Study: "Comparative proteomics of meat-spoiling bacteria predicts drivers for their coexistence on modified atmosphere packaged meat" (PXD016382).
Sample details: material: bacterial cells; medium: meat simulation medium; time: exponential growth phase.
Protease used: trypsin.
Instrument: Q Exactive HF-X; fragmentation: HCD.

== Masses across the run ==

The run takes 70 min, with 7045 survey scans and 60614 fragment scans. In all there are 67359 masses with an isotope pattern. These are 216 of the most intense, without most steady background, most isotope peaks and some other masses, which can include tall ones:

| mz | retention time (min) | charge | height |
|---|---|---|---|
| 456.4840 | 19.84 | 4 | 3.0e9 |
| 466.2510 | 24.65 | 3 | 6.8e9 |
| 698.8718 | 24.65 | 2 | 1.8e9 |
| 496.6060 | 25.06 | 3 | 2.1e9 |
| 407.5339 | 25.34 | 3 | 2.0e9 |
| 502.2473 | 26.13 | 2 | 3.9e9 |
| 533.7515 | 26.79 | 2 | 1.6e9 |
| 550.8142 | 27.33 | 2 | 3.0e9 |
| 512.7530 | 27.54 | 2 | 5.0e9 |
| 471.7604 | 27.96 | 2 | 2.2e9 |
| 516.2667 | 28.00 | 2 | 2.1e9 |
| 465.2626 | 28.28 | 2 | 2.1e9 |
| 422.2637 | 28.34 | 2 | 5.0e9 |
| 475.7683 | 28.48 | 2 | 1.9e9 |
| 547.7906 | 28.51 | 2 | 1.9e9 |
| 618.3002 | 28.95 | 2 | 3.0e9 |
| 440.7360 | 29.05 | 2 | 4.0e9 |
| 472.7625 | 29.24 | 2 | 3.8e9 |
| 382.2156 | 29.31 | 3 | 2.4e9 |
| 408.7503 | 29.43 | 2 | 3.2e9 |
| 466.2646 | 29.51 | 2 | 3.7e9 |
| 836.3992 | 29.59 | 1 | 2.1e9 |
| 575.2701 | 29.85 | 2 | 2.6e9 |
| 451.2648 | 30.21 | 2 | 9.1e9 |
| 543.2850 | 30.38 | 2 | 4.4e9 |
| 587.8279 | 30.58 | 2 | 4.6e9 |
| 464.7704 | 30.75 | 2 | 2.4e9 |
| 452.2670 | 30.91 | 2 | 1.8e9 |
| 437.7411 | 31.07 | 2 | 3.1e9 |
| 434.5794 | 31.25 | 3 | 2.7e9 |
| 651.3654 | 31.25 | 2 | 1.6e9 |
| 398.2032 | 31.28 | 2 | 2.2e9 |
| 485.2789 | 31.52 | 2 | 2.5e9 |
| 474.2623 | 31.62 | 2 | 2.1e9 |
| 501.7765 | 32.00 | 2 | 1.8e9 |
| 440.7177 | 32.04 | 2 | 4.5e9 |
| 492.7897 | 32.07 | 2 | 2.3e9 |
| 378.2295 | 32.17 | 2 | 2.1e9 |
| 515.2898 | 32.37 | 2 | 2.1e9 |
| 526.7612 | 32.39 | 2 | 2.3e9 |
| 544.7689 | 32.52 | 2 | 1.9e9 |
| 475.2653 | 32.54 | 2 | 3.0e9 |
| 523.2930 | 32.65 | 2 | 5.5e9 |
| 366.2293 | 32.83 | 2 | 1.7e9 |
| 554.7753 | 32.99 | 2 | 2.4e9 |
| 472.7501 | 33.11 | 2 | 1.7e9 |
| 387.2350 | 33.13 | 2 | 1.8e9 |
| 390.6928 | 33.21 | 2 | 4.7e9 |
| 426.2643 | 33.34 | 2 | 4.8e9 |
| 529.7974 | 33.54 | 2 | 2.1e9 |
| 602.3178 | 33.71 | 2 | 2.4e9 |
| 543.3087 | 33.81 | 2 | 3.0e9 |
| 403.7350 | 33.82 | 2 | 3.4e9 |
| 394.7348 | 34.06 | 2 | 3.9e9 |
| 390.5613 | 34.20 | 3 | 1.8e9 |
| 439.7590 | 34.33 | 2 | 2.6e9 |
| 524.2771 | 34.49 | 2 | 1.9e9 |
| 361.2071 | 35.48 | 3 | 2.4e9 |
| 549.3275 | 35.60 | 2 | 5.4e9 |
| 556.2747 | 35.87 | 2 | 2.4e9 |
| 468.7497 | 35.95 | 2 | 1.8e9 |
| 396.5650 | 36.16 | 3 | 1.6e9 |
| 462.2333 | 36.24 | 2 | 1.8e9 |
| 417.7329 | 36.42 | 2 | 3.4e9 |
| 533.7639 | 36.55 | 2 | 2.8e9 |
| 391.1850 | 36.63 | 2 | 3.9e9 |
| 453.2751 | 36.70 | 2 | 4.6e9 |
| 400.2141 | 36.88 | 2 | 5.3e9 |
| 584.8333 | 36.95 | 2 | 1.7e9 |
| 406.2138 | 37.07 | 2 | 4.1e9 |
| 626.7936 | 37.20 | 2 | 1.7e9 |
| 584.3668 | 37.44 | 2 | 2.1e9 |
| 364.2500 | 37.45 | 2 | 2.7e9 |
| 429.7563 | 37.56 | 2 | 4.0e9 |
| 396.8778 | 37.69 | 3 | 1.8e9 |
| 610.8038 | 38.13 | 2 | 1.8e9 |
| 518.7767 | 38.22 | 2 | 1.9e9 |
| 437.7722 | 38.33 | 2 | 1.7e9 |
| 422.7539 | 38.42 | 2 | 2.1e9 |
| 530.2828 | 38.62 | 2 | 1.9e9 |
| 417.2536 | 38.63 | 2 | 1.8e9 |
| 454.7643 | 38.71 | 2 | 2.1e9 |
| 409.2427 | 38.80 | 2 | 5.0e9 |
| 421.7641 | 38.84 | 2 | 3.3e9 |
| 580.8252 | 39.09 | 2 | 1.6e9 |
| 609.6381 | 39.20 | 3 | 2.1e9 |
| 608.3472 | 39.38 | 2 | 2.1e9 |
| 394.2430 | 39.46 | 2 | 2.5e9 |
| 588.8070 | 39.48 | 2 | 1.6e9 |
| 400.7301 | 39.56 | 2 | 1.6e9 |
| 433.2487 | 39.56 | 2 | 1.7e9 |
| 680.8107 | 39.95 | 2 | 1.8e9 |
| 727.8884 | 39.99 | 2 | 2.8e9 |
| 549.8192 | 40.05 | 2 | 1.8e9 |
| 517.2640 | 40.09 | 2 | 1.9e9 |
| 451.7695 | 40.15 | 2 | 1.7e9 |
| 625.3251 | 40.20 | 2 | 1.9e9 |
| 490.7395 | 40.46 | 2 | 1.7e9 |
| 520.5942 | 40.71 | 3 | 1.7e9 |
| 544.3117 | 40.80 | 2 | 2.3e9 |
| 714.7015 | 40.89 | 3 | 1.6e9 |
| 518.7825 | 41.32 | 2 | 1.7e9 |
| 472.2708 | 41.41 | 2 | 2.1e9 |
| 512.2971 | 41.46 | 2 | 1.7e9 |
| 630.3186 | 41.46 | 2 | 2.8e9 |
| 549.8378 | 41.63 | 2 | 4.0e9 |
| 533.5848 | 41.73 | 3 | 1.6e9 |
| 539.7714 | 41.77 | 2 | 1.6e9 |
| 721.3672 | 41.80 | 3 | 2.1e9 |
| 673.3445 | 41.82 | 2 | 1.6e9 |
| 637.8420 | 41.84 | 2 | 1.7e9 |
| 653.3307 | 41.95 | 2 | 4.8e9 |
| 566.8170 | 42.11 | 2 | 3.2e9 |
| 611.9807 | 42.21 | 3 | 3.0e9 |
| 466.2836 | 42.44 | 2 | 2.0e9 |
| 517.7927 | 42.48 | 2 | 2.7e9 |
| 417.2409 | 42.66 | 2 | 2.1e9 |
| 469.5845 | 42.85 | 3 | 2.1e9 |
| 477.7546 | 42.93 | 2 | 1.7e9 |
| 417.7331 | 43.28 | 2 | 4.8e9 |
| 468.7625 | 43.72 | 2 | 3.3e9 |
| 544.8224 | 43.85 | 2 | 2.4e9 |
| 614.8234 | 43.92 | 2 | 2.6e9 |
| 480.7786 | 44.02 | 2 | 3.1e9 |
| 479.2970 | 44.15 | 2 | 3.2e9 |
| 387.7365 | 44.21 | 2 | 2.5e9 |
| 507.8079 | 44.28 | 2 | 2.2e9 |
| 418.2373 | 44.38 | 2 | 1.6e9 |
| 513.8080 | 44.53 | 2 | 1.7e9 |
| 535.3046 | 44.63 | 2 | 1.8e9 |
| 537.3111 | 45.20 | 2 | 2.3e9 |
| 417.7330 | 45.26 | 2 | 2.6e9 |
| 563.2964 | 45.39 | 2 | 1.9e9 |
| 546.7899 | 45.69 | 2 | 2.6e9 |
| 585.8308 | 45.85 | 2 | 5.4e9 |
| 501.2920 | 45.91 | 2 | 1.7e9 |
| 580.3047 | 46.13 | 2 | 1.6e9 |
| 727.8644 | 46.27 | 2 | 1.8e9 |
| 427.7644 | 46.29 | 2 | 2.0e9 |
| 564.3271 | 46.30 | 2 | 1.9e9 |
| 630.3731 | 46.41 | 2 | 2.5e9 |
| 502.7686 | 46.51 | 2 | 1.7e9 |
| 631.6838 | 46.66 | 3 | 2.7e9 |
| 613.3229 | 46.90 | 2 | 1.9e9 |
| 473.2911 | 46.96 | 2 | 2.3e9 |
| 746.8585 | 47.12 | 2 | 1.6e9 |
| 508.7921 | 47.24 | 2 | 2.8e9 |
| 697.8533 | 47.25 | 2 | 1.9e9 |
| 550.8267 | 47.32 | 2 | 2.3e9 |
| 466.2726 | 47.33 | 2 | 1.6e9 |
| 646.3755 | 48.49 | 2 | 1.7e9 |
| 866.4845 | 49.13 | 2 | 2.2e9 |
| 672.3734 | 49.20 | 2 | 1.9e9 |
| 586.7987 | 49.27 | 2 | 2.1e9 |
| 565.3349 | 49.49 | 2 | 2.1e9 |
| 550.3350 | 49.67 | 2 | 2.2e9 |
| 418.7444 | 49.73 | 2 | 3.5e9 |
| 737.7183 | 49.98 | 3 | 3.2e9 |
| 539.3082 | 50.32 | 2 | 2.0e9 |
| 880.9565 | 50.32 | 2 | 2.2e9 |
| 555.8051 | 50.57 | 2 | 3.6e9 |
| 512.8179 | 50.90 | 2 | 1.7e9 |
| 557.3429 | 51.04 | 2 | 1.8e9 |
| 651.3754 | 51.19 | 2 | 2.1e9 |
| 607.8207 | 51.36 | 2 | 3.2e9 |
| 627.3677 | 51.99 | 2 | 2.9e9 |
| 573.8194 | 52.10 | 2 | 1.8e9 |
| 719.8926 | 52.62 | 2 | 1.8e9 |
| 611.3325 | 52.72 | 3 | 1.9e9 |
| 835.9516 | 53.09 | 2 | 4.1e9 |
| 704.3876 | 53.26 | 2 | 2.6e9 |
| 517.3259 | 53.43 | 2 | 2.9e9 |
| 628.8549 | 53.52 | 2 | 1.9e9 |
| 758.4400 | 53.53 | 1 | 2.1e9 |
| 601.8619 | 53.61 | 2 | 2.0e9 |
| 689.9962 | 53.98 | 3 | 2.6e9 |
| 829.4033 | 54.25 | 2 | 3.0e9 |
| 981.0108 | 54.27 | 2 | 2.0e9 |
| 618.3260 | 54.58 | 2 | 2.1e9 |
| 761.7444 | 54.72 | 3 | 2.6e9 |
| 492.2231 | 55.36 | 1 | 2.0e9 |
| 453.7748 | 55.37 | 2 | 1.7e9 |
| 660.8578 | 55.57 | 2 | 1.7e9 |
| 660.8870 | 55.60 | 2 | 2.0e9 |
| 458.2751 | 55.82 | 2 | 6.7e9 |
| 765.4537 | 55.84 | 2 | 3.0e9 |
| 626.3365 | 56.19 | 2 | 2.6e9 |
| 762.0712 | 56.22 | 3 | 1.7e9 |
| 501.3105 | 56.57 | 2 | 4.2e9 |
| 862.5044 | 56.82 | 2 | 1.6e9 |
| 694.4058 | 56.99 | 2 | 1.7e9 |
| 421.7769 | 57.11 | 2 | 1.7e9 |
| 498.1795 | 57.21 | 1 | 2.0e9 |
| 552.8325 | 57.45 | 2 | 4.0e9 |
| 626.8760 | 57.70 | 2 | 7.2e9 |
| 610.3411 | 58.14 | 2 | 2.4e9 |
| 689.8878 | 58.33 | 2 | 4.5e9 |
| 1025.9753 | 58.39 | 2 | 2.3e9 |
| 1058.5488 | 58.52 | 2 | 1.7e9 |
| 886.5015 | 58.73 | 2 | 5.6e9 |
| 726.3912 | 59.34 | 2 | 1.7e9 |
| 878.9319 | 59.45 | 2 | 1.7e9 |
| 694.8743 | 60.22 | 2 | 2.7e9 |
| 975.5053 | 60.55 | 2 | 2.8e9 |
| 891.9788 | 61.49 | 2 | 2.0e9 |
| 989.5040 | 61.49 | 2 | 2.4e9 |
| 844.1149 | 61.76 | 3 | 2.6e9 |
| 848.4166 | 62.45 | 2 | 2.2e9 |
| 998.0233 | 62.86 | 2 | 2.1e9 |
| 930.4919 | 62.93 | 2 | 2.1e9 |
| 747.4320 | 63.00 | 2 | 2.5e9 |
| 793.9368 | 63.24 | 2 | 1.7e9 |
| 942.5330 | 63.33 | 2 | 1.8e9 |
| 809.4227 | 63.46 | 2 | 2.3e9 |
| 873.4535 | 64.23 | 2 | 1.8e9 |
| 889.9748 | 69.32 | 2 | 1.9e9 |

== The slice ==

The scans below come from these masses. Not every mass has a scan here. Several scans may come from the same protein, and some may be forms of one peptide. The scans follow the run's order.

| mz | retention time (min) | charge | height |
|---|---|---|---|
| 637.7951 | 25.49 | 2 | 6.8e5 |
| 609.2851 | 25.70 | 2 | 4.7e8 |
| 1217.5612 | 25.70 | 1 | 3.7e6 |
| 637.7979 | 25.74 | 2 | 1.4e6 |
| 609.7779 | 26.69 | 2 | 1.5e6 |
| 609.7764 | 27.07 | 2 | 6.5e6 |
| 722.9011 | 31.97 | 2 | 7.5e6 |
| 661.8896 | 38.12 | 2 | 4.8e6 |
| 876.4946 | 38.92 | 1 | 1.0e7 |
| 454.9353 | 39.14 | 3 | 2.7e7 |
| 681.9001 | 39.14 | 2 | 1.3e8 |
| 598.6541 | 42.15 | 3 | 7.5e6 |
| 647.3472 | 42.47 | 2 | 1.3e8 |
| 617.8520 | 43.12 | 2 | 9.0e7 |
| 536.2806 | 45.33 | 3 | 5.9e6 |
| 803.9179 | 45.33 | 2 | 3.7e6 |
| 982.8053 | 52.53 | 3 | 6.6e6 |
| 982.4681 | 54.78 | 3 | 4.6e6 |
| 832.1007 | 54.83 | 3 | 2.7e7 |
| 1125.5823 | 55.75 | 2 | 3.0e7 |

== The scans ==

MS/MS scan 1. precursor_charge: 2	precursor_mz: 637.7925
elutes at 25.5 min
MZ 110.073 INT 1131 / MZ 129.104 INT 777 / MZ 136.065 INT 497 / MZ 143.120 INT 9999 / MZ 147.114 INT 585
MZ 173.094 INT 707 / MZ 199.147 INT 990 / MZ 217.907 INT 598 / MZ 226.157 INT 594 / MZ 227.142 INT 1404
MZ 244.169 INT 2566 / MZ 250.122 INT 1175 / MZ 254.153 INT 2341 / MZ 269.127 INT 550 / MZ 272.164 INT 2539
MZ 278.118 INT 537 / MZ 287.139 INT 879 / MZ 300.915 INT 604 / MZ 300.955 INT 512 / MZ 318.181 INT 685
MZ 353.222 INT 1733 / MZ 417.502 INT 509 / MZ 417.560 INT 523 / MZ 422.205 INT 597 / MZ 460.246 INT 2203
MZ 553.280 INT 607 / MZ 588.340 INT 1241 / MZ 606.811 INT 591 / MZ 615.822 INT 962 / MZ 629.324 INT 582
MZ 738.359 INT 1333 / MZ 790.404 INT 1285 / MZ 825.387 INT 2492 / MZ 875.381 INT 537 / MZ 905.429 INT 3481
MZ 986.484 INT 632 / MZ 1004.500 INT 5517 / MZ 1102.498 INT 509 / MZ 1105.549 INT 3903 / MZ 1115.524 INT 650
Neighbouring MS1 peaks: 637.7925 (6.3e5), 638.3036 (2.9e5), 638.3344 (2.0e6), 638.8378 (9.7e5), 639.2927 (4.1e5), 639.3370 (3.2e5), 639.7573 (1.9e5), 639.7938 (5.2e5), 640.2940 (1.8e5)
Hits: {"ATNYSSTTM[Carbamidomethyl]NK": 0.30}
From: ATP-binding cassette domain-containing protein (C122C_0971, A0A9Q3SYP0), if the peptide is right
Peak labels:
147.11	y1
738.36	y6
825.39	y7
1102.50	y9
173.09	b2
287.14	b3
129.10	y1-H2O
269.13	b3-H2O

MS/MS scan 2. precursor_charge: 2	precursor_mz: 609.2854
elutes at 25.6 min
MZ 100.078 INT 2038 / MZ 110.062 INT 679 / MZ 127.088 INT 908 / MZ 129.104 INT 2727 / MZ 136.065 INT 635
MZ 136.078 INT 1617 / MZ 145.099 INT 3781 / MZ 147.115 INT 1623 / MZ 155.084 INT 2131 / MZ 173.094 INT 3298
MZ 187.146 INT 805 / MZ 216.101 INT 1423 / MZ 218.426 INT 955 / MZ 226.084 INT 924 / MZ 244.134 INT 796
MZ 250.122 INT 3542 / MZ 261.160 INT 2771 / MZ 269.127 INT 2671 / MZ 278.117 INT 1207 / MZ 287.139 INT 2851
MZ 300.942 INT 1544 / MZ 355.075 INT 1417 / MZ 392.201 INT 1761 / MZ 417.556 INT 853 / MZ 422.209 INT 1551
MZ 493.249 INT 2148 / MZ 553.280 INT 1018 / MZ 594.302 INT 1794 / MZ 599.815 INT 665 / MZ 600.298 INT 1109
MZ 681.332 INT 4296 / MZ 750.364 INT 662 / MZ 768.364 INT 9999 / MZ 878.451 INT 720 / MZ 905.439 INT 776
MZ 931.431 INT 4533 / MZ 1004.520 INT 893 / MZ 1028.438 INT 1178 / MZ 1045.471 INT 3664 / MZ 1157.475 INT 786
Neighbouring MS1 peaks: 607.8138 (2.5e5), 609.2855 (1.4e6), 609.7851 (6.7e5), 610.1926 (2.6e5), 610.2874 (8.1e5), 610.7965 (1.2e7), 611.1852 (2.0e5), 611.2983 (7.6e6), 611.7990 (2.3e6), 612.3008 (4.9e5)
Hits: {"ATNYSSTTMNK": 0.99}
From: ATP-binding cassette domain-containing protein (C122C_0971, A0A9Q3SYP0)
Peak labels:
147.12	y1
261.16	y2
392.20	y3
493.25	y4
594.30	y5
681.33	y6
768.36	y7
931.43	y8
1045.47	y9
173.09	b2
287.14	b3
129.10	y1-H2O
244.13	y2-NH3
155.08	b2-H2O
269.13	b3-H2O
145.10	a2
216.10	TN internal
250.12	NY-CO internal
278.12	NY internal
136.08	Y immonium

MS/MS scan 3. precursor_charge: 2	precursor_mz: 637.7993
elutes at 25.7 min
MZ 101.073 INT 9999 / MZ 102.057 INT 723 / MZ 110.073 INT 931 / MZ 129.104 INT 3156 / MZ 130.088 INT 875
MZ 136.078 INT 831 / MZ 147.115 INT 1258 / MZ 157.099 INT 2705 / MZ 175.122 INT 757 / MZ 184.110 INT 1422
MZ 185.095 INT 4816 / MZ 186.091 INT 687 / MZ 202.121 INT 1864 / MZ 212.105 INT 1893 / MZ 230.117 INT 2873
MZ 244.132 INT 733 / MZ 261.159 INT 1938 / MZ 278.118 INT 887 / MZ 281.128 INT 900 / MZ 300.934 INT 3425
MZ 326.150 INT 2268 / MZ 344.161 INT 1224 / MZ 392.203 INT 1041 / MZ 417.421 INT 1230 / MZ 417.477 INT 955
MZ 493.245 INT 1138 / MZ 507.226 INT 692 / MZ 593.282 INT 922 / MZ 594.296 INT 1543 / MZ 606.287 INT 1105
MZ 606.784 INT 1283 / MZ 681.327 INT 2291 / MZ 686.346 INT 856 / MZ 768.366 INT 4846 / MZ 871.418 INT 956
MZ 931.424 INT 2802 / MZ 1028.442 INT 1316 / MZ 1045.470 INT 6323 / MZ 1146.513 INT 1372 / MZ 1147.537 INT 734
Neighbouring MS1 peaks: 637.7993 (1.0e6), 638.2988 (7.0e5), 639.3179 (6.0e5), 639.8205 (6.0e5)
Compared with scan 2, the neutral mass is about 57.03 Da heavier. The peaks in common include scan 2's y2, y3, y4, y5, y6, y7, y8 and y9. Moved by the same mass: scan 2's b2 to 230.12, b3 to 344.16.
Hits: {"[Carbamidomethyl]-ATNYSSTTMNK": 0.85}
From: ATP-binding cassette domain-containing protein (C122C_0971, A0A9Q3SYP0)
Peak labels:
147.12	y1
261.16	y2
392.20	y3
493.25	y4
594.30	y5
681.33	y6
768.37	y7
931.42	y8
1045.47	y9
1146.51	y10
230.12	b2
344.16	b3
507.23	b4
129.10	y1-H2O
130.09	y1-NH3
244.13	y2-NH3
1028.44	y9-NH3
212.11	b2-H2O
326.15	b3-H2O
101.07	a1
202.12	a2
278.12	NY internal
136.08	Y immonium

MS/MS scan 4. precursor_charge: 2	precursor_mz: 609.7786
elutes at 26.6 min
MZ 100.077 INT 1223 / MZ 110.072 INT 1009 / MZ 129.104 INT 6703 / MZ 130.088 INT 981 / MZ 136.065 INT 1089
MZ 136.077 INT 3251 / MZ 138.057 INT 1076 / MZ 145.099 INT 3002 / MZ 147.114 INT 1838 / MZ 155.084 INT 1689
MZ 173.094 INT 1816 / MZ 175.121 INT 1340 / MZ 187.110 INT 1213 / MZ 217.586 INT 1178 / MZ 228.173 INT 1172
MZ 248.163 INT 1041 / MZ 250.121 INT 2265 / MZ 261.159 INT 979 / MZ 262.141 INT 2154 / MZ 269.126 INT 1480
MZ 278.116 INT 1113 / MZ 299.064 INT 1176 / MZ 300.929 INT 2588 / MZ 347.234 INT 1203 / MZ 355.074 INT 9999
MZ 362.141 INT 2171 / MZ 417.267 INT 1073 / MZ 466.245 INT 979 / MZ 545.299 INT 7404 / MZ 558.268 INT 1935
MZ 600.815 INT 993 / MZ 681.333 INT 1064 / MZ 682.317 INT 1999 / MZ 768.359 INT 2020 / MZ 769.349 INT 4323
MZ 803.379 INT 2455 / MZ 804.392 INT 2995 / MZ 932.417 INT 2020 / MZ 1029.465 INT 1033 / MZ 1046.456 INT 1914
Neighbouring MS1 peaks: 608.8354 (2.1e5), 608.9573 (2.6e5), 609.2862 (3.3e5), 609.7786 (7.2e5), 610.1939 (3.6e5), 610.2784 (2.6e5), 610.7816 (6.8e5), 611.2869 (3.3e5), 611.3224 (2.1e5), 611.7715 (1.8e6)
Relative to scan 2, this peptide measures about 0.99 Da heavier. The peaks in common include scan 2's b2 and y1. Shifted by that mass: that scan's y2 to 262.14, y6 to 682.32, y7 to 769.35, y8 to 932.42, y9 to 1046.46.
Hits: {"ATNYSSTTMN[Deamidated]K": 0.70}
From: ATP-binding cassette domain-containing protein (C122C_0971, A0A9Q3SYP0), if the peptide is right
Peak labels:
147.11	y1
262.14	y2
682.32	y6
769.35	y7
932.42	y8
1046.46	y9
173.09	b2
129.10	y1-H2O
130.09	y1-NH3
155.08	b2-H2O
269.13	b3-H2O
145.10	a2
136.08	Y immonium

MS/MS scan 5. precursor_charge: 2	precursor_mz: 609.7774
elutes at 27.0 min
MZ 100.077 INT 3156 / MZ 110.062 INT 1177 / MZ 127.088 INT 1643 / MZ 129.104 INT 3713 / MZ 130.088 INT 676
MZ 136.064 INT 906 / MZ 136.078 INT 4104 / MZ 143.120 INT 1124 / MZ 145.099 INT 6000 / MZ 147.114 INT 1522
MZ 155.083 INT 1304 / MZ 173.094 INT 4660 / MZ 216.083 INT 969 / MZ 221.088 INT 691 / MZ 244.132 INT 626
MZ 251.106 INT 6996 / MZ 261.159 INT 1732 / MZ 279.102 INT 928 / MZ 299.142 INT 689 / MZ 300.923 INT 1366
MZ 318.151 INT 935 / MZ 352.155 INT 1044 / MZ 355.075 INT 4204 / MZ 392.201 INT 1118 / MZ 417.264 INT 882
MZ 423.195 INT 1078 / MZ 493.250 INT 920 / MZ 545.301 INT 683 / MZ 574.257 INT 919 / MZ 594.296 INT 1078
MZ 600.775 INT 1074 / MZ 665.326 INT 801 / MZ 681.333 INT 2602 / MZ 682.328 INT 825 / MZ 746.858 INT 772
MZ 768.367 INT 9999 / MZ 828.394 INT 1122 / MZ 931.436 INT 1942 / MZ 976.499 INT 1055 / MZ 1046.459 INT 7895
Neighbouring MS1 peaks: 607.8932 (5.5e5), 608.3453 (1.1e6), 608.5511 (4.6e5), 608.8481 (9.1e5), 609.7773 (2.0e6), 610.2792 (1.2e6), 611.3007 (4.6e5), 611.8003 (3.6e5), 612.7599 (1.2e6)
Against scan 2, this peptide measures about 0.98 Da heavier. Recurring here: that scan's y1, y2, y3, y4, y5, y6, y7 and y8. Shifted by that mass: that scan's y9 to 1046.46.
Hits: {"ATN[Deamidated]YSSTTMNK": 0.99}
From: ATP-binding cassette domain-containing protein (C122C_0971, A0A9Q3SYP0)
Peak labels:
147.11	y1
261.16	y2
392.20	y3
493.25	y4
594.30	y5
681.33	y6
768.37	y7
931.44	y8
1046.46	y9
574.26	y10(2+)
173.09	b2
129.10	y1-H2O
130.09	y1-NH3
244.13	y2-NH3
155.08	b2-H2O
145.10	a2
600.78	precursor-H2O(2+)
251.11	YS internal
279.10	N[Deamidated]Y internal
136.08	Y immonium

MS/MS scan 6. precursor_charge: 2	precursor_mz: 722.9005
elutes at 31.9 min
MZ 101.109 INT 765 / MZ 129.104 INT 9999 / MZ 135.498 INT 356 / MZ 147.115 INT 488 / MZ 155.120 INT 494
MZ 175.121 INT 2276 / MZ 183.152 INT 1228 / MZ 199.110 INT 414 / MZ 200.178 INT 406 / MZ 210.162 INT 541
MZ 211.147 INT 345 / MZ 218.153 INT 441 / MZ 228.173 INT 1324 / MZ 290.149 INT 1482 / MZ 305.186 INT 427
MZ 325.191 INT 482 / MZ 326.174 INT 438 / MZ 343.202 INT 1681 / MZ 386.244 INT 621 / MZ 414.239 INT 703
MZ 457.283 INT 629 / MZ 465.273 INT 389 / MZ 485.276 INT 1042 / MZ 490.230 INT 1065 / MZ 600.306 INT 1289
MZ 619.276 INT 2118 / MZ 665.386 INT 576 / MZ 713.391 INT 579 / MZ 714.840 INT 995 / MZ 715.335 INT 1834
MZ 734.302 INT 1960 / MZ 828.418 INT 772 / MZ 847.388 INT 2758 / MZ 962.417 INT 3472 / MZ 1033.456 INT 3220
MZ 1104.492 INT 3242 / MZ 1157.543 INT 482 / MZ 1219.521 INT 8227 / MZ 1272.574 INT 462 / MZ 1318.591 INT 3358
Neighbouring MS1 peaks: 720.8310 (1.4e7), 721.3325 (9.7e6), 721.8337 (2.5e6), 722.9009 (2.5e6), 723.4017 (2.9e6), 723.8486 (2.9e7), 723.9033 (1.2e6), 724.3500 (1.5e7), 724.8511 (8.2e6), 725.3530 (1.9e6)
Hits: {"DSSNRPVVIATSAK": 0.75}
From: ATP-binding cassette domain-containing protein (C122C_0971, A0A9Q3SYP0), if the peptide is right
Peak labels:
147.12	y1
218.15	y2
305.19	y3
665.39	y13(2+)
129.10	y1-H2O
101.11	K immonium

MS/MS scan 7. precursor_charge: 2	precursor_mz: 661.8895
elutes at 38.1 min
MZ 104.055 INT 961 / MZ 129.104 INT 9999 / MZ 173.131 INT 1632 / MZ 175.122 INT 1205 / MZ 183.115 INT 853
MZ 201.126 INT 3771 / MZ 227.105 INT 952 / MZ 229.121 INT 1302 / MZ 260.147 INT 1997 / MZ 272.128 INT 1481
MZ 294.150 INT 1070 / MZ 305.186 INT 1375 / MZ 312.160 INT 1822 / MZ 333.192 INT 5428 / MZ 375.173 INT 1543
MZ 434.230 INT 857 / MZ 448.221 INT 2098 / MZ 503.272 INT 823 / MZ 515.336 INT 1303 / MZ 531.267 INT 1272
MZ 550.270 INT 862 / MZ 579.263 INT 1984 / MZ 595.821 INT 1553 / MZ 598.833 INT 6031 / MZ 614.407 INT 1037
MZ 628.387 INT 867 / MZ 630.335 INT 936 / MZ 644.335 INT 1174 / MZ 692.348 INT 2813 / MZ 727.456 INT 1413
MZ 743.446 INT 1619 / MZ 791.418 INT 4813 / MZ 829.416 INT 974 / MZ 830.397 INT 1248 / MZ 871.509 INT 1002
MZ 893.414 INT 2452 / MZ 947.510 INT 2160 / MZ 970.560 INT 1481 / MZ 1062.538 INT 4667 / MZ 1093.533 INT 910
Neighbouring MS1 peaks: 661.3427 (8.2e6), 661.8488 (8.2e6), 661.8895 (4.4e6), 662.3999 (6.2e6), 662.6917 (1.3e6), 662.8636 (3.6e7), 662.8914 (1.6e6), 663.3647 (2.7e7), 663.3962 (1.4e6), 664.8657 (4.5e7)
Hits: not identified

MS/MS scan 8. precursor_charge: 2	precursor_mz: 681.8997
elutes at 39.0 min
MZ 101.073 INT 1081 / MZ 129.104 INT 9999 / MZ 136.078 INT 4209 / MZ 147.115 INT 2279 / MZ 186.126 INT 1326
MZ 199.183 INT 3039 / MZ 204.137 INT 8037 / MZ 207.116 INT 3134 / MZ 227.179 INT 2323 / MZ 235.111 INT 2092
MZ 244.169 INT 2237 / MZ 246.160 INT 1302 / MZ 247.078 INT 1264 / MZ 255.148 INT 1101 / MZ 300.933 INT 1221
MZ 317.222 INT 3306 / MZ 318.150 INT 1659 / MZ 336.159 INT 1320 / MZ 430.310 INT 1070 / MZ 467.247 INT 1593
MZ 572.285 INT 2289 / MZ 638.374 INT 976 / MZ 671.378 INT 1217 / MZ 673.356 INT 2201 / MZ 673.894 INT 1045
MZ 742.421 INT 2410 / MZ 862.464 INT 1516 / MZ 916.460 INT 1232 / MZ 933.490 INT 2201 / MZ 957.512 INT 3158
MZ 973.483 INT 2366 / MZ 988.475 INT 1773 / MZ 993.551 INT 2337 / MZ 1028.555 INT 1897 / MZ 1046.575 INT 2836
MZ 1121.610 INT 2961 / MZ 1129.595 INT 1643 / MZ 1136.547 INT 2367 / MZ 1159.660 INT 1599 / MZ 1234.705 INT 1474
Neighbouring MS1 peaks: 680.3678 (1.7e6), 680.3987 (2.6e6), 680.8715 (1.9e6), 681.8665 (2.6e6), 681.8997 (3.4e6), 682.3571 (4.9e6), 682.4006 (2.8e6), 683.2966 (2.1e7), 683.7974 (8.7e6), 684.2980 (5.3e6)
Hits: {"KIQSNYQALIGK": 0.99}
From: ATP-binding cassette domain-containing protein (C122C_0971, A0A9Q3SYP0)
Peak labels:
147.12	y1
204.14	y2
317.22	y3
430.31	y4
993.55	y9
1121.61	y10
1234.71	y11
933.49	b8
467.25	b8(2+)
1046.58	b9
1159.66	b10
129.10	y1-H2O
186.13	y2-H2O
916.46	b8-NH3
101.07	Q immonium
136.08	Y immonium

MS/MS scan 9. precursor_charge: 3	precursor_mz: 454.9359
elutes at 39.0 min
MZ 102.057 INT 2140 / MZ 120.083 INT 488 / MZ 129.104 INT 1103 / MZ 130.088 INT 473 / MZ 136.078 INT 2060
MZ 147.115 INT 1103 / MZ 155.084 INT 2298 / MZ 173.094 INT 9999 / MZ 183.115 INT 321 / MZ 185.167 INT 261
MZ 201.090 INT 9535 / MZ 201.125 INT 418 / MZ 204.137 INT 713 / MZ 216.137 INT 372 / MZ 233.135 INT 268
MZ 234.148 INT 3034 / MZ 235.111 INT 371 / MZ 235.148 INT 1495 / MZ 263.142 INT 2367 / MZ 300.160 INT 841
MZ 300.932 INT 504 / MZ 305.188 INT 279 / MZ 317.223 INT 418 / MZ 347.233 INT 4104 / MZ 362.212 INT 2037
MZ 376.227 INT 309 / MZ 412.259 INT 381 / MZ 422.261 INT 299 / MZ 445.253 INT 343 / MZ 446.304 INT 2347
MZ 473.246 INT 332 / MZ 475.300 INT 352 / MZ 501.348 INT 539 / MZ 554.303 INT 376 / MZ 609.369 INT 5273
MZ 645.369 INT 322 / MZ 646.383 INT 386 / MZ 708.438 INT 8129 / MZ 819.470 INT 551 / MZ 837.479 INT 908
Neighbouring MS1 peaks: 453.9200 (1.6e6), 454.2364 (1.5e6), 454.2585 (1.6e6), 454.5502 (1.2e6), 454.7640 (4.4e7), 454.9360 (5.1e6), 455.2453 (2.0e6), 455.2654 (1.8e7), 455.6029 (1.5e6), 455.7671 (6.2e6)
The same neutral mass as scan 8, in a different charge state and at about the same time. The peaks in common include scan 8's y1, y2 and y3.
Hits: {"KIQSNYQALIGK": 0.90}
From: ATP-binding cassette domain-containing protein (C122C_0971, A0A9Q3SYP0)
Peak labels:
147.12	y1
204.14	y2
317.22	y3
501.35	y5
130.09	y1-NH3
554.30	b5-NH3
136.08	Y immonium

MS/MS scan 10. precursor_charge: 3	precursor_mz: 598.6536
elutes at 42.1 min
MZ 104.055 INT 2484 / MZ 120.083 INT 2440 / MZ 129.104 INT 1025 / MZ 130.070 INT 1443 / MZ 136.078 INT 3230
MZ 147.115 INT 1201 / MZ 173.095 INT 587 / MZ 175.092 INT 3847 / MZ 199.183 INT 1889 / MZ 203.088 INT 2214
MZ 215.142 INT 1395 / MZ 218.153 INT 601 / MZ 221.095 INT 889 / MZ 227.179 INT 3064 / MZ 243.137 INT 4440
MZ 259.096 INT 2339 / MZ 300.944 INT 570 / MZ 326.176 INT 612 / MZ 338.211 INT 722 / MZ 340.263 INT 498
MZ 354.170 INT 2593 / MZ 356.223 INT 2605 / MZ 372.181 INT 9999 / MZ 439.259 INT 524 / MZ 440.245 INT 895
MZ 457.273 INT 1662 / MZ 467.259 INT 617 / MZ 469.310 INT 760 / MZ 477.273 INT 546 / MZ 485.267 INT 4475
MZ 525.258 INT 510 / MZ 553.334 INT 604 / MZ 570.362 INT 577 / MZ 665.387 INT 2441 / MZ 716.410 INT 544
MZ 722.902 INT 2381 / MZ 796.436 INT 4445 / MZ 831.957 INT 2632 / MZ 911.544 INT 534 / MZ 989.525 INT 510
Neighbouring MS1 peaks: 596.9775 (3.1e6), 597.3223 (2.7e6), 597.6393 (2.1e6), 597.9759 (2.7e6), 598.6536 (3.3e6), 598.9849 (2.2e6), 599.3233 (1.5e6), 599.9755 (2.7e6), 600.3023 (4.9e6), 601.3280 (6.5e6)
Hits: {"MAFDSSNRPVVIATSAK": 0.90}
From: ATP-binding cassette domain-containing protein (C122C_0971, A0A9Q3SYP0)
Peak labels:
147.12	y1
218.15	y2
477.27	y5
665.39	y13(2+)
722.90	y14(2+)
796.44	y15(2+)
831.96	y16(2+)
203.09	b2
129.10	y1-H2O
175.09	a2
104.06	M immonium
120.08	F immonium

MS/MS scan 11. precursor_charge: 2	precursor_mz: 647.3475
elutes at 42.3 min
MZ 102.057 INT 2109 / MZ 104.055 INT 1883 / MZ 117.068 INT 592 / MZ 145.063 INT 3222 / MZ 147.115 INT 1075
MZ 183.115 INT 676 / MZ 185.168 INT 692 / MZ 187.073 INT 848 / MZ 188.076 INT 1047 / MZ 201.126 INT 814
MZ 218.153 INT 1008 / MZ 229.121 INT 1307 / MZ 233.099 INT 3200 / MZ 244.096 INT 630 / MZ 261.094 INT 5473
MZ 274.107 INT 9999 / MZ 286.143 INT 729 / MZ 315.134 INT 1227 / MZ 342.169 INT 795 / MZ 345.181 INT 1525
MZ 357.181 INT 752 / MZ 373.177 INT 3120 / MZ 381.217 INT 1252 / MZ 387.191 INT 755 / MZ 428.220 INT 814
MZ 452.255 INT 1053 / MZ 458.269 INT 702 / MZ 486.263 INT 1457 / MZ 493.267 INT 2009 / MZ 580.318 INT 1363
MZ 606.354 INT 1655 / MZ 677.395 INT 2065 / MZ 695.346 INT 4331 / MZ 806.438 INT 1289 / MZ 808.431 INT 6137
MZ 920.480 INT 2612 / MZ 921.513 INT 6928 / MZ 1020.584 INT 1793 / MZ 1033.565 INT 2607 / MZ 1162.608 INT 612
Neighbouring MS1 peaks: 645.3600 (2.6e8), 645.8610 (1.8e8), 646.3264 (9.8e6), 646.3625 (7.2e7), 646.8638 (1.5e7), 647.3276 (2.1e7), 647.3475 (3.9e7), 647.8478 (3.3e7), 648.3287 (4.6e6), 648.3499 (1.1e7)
Hits: {"SGEVLIDQAYAK": 0.99}
From: ATP-binding cassette domain-containing protein (C122C_0971, A0A9Q3SYP0)
Peak labels:
147.12	y1
218.15	y2
381.22	y3
452.26	y4
580.32	y5
695.35	y6
808.43	y7
921.51	y8
1020.58	y9
145.06	b2
274.11	b3
373.18	b4
486.26	b5
201.13	y2-NH3
117.07	a2
345.18	a4
458.27	a5
187.07	GE internal
229.12	EV internal
244.10	DQ internal
286.14	GEV internal
315.13	DQA internal
357.18	IDQ internal
428.22	IDQA internal
102.06	E immonium

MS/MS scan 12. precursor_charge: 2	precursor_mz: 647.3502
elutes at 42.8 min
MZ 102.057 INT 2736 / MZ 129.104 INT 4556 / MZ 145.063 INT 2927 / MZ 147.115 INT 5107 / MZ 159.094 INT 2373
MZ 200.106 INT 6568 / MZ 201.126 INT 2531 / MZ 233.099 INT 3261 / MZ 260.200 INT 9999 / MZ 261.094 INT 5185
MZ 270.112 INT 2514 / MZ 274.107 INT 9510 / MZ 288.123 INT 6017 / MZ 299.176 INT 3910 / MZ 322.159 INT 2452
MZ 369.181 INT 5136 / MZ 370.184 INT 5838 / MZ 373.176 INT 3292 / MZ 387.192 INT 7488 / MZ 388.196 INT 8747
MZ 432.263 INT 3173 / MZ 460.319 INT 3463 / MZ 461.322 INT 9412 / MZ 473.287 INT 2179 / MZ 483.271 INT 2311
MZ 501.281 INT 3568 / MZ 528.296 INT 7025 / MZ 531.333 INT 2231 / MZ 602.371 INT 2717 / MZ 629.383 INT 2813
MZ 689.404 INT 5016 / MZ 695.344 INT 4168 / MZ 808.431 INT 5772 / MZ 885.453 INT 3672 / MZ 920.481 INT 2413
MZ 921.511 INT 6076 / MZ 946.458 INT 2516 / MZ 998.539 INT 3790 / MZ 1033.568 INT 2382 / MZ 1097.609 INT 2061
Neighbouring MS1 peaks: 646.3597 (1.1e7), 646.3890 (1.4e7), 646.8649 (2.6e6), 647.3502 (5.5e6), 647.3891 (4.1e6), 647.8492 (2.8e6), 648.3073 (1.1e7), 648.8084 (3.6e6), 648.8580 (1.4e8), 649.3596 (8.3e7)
Same precursor as scan 11 and at about the same time. Shared peaks include scan 11's b2, b3, b4, y1, y6, y7 and y8.
Hits: {"SGEVLIDQAYAK": 0.90}
From: ATP-binding cassette domain-containing protein (C122C_0971, A0A9Q3SYP0)
Peak labels:
147.12	y1
695.34	y6
808.43	y7
921.51	y8
145.06	b2
274.11	b3
373.18	b4
129.10	y1-H2O
201.13	y2-NH3
102.06	E immonium

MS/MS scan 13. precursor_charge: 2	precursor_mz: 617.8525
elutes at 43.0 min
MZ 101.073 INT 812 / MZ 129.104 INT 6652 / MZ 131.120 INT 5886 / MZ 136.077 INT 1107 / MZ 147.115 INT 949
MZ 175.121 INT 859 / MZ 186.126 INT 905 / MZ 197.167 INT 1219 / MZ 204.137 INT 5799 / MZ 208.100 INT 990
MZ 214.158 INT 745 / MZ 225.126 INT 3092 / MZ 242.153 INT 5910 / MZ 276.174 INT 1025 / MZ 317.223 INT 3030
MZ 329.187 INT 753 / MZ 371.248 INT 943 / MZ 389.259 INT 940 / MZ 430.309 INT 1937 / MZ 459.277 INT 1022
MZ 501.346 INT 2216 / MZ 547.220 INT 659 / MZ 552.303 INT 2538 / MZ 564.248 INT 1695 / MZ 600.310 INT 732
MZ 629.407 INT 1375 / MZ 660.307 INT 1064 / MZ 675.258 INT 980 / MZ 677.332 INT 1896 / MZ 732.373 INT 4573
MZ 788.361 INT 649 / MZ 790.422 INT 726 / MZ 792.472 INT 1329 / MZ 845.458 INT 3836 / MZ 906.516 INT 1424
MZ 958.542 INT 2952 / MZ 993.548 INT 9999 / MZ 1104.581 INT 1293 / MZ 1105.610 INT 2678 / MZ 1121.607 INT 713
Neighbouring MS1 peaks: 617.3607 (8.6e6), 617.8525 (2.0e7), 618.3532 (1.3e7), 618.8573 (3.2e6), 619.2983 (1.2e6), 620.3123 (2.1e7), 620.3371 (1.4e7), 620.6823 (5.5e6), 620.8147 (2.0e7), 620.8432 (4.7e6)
Against scan 8, the neutral mass is about 128.09 Da lighter. The peaks in common include scan 8's y1, y2, y3, y4, y9 and y10.
Hits: {"IQSNYQALIGK": 0.99}
From: ATP-binding cassette domain-containing protein (C122C_0971, A0A9Q3SYP0)
Peak labels:
147.12	y1
204.14	y2
317.22	y3
430.31	y4
501.35	y5
629.41	y6
792.47	y7
906.52	y8
993.55	y9
1121.61	y10
242.15	b2
329.19	b3
129.10	y1-H2O
186.13	y2-H2O
1104.58	y10-NH3
552.30	y10-H2O(2+)
225.13	b2-NH3
788.36	b7-NH3
214.16	a2
101.07	Q immonium
136.08	Y immonium

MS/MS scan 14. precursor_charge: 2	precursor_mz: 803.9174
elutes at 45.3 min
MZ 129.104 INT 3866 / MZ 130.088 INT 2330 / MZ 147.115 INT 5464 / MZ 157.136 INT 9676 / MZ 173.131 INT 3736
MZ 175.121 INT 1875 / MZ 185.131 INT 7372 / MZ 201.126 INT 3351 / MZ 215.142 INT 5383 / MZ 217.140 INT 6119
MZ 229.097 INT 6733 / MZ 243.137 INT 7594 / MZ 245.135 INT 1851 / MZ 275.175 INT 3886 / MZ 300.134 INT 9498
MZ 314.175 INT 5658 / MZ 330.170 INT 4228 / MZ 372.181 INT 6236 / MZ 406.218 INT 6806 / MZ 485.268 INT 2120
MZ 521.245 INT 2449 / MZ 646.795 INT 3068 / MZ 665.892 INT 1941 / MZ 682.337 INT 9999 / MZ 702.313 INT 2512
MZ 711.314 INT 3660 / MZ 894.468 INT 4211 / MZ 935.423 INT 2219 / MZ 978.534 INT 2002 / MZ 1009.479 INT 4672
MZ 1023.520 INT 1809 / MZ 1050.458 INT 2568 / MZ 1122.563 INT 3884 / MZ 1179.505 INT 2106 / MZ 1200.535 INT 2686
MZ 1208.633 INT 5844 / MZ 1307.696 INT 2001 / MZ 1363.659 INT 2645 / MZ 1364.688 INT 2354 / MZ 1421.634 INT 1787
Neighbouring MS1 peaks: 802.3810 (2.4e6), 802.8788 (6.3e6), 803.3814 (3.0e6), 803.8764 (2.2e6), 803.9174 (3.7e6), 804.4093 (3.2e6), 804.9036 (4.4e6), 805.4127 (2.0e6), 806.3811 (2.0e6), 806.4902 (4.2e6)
Hits: {"NNAVTEANYAAVEIK": 0.90}
From: ATP-binding cassette domain-containing protein (C122C_0971, A0A9Q3SYP0)
Peak labels:
147.12	y1
978.53	y9
1208.63	y11
1307.70	y12
229.10	b2
300.13	b3
129.10	y1-H2O
130.09	y1-NH3
330.17	VTE internal

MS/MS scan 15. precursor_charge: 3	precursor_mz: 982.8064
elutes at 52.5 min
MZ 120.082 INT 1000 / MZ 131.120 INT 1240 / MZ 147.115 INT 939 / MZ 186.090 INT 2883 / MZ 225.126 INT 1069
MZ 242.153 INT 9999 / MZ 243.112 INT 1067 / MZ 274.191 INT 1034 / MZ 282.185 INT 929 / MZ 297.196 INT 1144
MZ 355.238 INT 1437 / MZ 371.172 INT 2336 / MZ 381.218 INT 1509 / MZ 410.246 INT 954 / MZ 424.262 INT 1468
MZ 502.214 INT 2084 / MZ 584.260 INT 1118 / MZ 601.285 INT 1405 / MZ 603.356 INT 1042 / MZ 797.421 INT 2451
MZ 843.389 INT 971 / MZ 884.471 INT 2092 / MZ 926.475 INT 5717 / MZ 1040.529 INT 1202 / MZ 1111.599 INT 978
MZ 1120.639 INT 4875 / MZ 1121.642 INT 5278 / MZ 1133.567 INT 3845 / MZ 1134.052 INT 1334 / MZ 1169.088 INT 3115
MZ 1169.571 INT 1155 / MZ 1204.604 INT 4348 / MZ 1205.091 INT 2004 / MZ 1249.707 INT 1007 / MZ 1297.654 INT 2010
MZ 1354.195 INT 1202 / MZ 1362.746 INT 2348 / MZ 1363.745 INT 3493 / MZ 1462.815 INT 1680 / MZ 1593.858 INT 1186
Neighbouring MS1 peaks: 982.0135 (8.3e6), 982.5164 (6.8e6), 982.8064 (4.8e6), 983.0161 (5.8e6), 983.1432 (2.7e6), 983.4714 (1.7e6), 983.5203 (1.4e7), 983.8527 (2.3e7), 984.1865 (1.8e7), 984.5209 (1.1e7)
Hits: no reliable match

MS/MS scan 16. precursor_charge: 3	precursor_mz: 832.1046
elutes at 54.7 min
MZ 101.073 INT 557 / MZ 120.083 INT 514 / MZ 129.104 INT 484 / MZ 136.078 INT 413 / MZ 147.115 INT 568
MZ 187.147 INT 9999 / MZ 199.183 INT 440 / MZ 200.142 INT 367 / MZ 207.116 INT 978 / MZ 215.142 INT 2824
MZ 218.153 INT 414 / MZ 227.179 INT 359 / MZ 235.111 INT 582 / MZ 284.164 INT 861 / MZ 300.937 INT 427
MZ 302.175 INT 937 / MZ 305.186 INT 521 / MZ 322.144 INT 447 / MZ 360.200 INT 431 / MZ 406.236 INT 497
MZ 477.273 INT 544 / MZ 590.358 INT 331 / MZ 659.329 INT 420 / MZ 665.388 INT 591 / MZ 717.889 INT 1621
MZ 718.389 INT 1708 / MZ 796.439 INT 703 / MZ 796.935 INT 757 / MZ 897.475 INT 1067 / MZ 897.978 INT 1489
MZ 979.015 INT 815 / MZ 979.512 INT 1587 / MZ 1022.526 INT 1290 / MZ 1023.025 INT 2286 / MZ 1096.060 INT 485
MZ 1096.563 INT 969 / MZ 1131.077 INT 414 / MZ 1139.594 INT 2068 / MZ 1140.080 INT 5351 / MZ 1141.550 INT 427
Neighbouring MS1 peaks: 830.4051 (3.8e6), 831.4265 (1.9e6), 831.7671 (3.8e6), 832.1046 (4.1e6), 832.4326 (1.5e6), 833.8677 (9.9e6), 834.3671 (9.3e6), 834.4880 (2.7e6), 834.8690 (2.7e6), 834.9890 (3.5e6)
Hits: {"TISFSYMAFDSSNRPVVIATSAK isolated at M+2": 0.99}
From: ATP-binding cassette domain-containing protein (C122C_0971, A0A9Q3SYP0)
Peak labels:
147.12	y1
218.15	y2
305.19	y3
406.24	y4
477.27	y5
590.36	y6
665.39	y13(2+)
796.44	y15(2+)
897.48	y17(2+)
979.02	y18(2+)
1022.53	y19(2+)
1096.06	y20(2+)
215.14	b2
302.18	b3
129.10	y1-H2O
200.14	y2-H2O
284.16	b3-H2O
187.15	a2
207.12	SF-CO internal
235.11	SF internal
322.14	SFS internal
120.08	F immonium
136.08	Y immonium
796.94	y15(2+) M+1
897.98	y17(2+) M+1
979.51	y18(2+) M+1
1023.03	y19(2+) M+1
1096.56	y20(2+) M+1

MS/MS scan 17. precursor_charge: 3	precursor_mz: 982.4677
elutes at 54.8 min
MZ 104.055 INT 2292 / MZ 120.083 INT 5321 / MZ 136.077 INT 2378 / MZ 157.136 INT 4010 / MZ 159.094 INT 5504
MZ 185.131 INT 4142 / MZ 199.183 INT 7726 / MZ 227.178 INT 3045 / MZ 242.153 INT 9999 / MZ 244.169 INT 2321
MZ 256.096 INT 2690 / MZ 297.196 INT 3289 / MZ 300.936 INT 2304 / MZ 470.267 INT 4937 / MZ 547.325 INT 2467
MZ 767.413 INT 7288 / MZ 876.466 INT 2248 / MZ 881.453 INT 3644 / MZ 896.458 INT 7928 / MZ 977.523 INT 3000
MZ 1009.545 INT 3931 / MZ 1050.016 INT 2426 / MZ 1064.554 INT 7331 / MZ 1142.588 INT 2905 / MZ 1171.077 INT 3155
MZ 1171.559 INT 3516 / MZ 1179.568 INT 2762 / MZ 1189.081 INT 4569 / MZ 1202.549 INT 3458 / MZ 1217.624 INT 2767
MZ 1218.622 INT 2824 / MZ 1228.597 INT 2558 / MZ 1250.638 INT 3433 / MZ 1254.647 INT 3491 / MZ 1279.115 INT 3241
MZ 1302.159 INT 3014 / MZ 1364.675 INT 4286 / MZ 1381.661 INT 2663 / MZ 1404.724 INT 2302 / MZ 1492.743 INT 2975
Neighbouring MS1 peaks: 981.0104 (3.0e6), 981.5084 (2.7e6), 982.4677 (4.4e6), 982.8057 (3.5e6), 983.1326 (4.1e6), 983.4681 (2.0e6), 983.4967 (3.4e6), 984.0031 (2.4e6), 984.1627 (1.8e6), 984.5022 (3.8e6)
Hits: {"IAGM[Oxidation]TDGGQSGAMFIQNWSTMQNDLKK": 0.90}
From: ATP-binding cassette domain-containing protein (C122C_0971, A0A9Q3SYP0)
Peak labels:
876.47	y7
977.52	y8
1064.55	y9
1250.64	y10
1364.68	y11
1492.74	y12
1050.02	y18(2+)
1171.08	y21(2+)
1228.60	y22(2+)
1279.12	y23(2+)
185.13	b2
242.15	b3
157.14	a2
104.06	M immonium
120.08	F immonium
159.09	W immonium

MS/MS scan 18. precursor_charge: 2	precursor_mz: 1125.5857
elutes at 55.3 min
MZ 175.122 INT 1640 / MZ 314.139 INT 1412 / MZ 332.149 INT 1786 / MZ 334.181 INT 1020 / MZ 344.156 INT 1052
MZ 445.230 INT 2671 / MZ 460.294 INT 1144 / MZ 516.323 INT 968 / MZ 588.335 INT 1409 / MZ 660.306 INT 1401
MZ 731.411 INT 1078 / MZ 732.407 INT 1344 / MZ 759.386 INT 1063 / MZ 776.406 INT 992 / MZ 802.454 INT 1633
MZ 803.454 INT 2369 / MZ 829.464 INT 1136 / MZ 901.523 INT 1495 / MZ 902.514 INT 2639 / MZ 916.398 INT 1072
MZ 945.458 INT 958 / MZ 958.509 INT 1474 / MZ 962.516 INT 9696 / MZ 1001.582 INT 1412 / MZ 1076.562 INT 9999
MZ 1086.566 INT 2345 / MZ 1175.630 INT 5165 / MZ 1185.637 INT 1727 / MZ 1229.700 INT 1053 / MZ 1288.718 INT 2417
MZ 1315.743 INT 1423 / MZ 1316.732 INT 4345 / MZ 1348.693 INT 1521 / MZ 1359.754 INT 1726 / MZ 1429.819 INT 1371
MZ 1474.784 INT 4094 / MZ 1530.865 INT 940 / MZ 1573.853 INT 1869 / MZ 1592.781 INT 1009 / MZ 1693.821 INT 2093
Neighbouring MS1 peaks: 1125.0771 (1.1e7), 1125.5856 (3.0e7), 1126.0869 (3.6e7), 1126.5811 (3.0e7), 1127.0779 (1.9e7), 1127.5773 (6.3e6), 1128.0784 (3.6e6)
Hits: {"GYITNQVDALVNPNYQSVVR": 0.90}
From: ATP-binding cassette domain-containing protein (C122C_0971, A0A9Q3SYP0)
Peak labels:
175.12	y1
460.29	y4
962.52	y8
1076.56	y9
1175.63	y10
1288.72	y11
1359.75	y12
1474.78	y13
1573.85	y14
334.18	b3
776.41	b7
660.31	b6-NH3
Another precursor seems to contribute: TTELITDEYVQEQLNEGLR/2 at m/z 1126.07, with b3 332.15, y7 829.46, y8 958.51, y9 1086.57, y10 1185.64, y13 1592.78, y14 1693.82

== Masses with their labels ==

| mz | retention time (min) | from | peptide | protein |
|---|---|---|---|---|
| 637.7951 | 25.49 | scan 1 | ATNYSSTTM[Carbamidomethyl]NK (only a guess) | ATP-binding cassette domain-containing protein (A0A9Q3SYP0), if the peptide is right |
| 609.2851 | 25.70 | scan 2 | ATNYSSTTMNK | ATP-binding cassette domain-containing protein (A0A9Q3SYP0) |
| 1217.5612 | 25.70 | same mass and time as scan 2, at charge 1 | ATNYSSTTMNK | ATP-binding cassette domain-containing protein (A0A9Q3SYP0) |
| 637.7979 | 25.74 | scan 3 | [Carbamidomethyl]-ATNYSSTTMNK | ATP-binding cassette domain-containing protein (A0A9Q3SYP0) |
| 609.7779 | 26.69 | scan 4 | ATNYSSTTMN[Deamidated]K (uncertain) | ATP-binding cassette domain-containing protein (A0A9Q3SYP0), if the peptide is right |
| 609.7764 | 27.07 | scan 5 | ATN[Deamidated]YSSTTMNK | ATP-binding cassette domain-containing protein (A0A9Q3SYP0) |
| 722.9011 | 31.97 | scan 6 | DSSNRPVVIATSAK (uncertain) | ATP-binding cassette domain-containing protein (A0A9Q3SYP0), if the peptide is right |
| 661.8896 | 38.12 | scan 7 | unlabelled | - |
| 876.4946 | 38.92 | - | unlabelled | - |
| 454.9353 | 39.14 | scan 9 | KIQSNYQALIGK | ATP-binding cassette domain-containing protein (A0A9Q3SYP0) |
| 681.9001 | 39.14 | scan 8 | KIQSNYQALIGK | ATP-binding cassette domain-containing protein (A0A9Q3SYP0) |
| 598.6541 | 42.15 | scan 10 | MAFDSSNRPVVIATSAK | ATP-binding cassette domain-containing protein (A0A9Q3SYP0) |
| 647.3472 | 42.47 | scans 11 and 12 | SGEVLIDQAYAK | ATP-binding cassette domain-containing protein (A0A9Q3SYP0) |
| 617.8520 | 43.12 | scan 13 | IQSNYQALIGK | ATP-binding cassette domain-containing protein (A0A9Q3SYP0) |
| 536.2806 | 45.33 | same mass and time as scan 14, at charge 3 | NNAVTEANYAAVEIK | ATP-binding cassette domain-containing protein (A0A9Q3SYP0) |
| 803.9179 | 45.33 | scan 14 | NNAVTEANYAAVEIK | ATP-binding cassette domain-containing protein (A0A9Q3SYP0) |
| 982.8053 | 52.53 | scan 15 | unlabelled | - |
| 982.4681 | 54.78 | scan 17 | IAGM[Oxidation]TDGGQSGAMFIQNWSTMQNDLKK | ATP-binding cassette domain-containing protein (A0A9Q3SYP0) |
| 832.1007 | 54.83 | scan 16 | TISFSYMAFDSSNRPVVIATSAK isolated at M+2 | ATP-binding cassette domain-containing protein (A0A9Q3SYP0) |
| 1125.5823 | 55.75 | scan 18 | GYITNQVDALVNPNYQSVVR | ATP-binding cassette domain-containing protein (A0A9Q3SYP0) |

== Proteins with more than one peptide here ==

- Scans 2, 3, 5, 8, 9, 10, 11, 12, 13, 14, 16, 17 and 18: 9 peptides of ATP-binding cassette domain-containing protein (C122C_0971, A0A9Q3SYP0). These scans cover residues 290-309, 331-341 and 399-487 of its 660 residues. Scans 1, 4 and 6 may belong here too.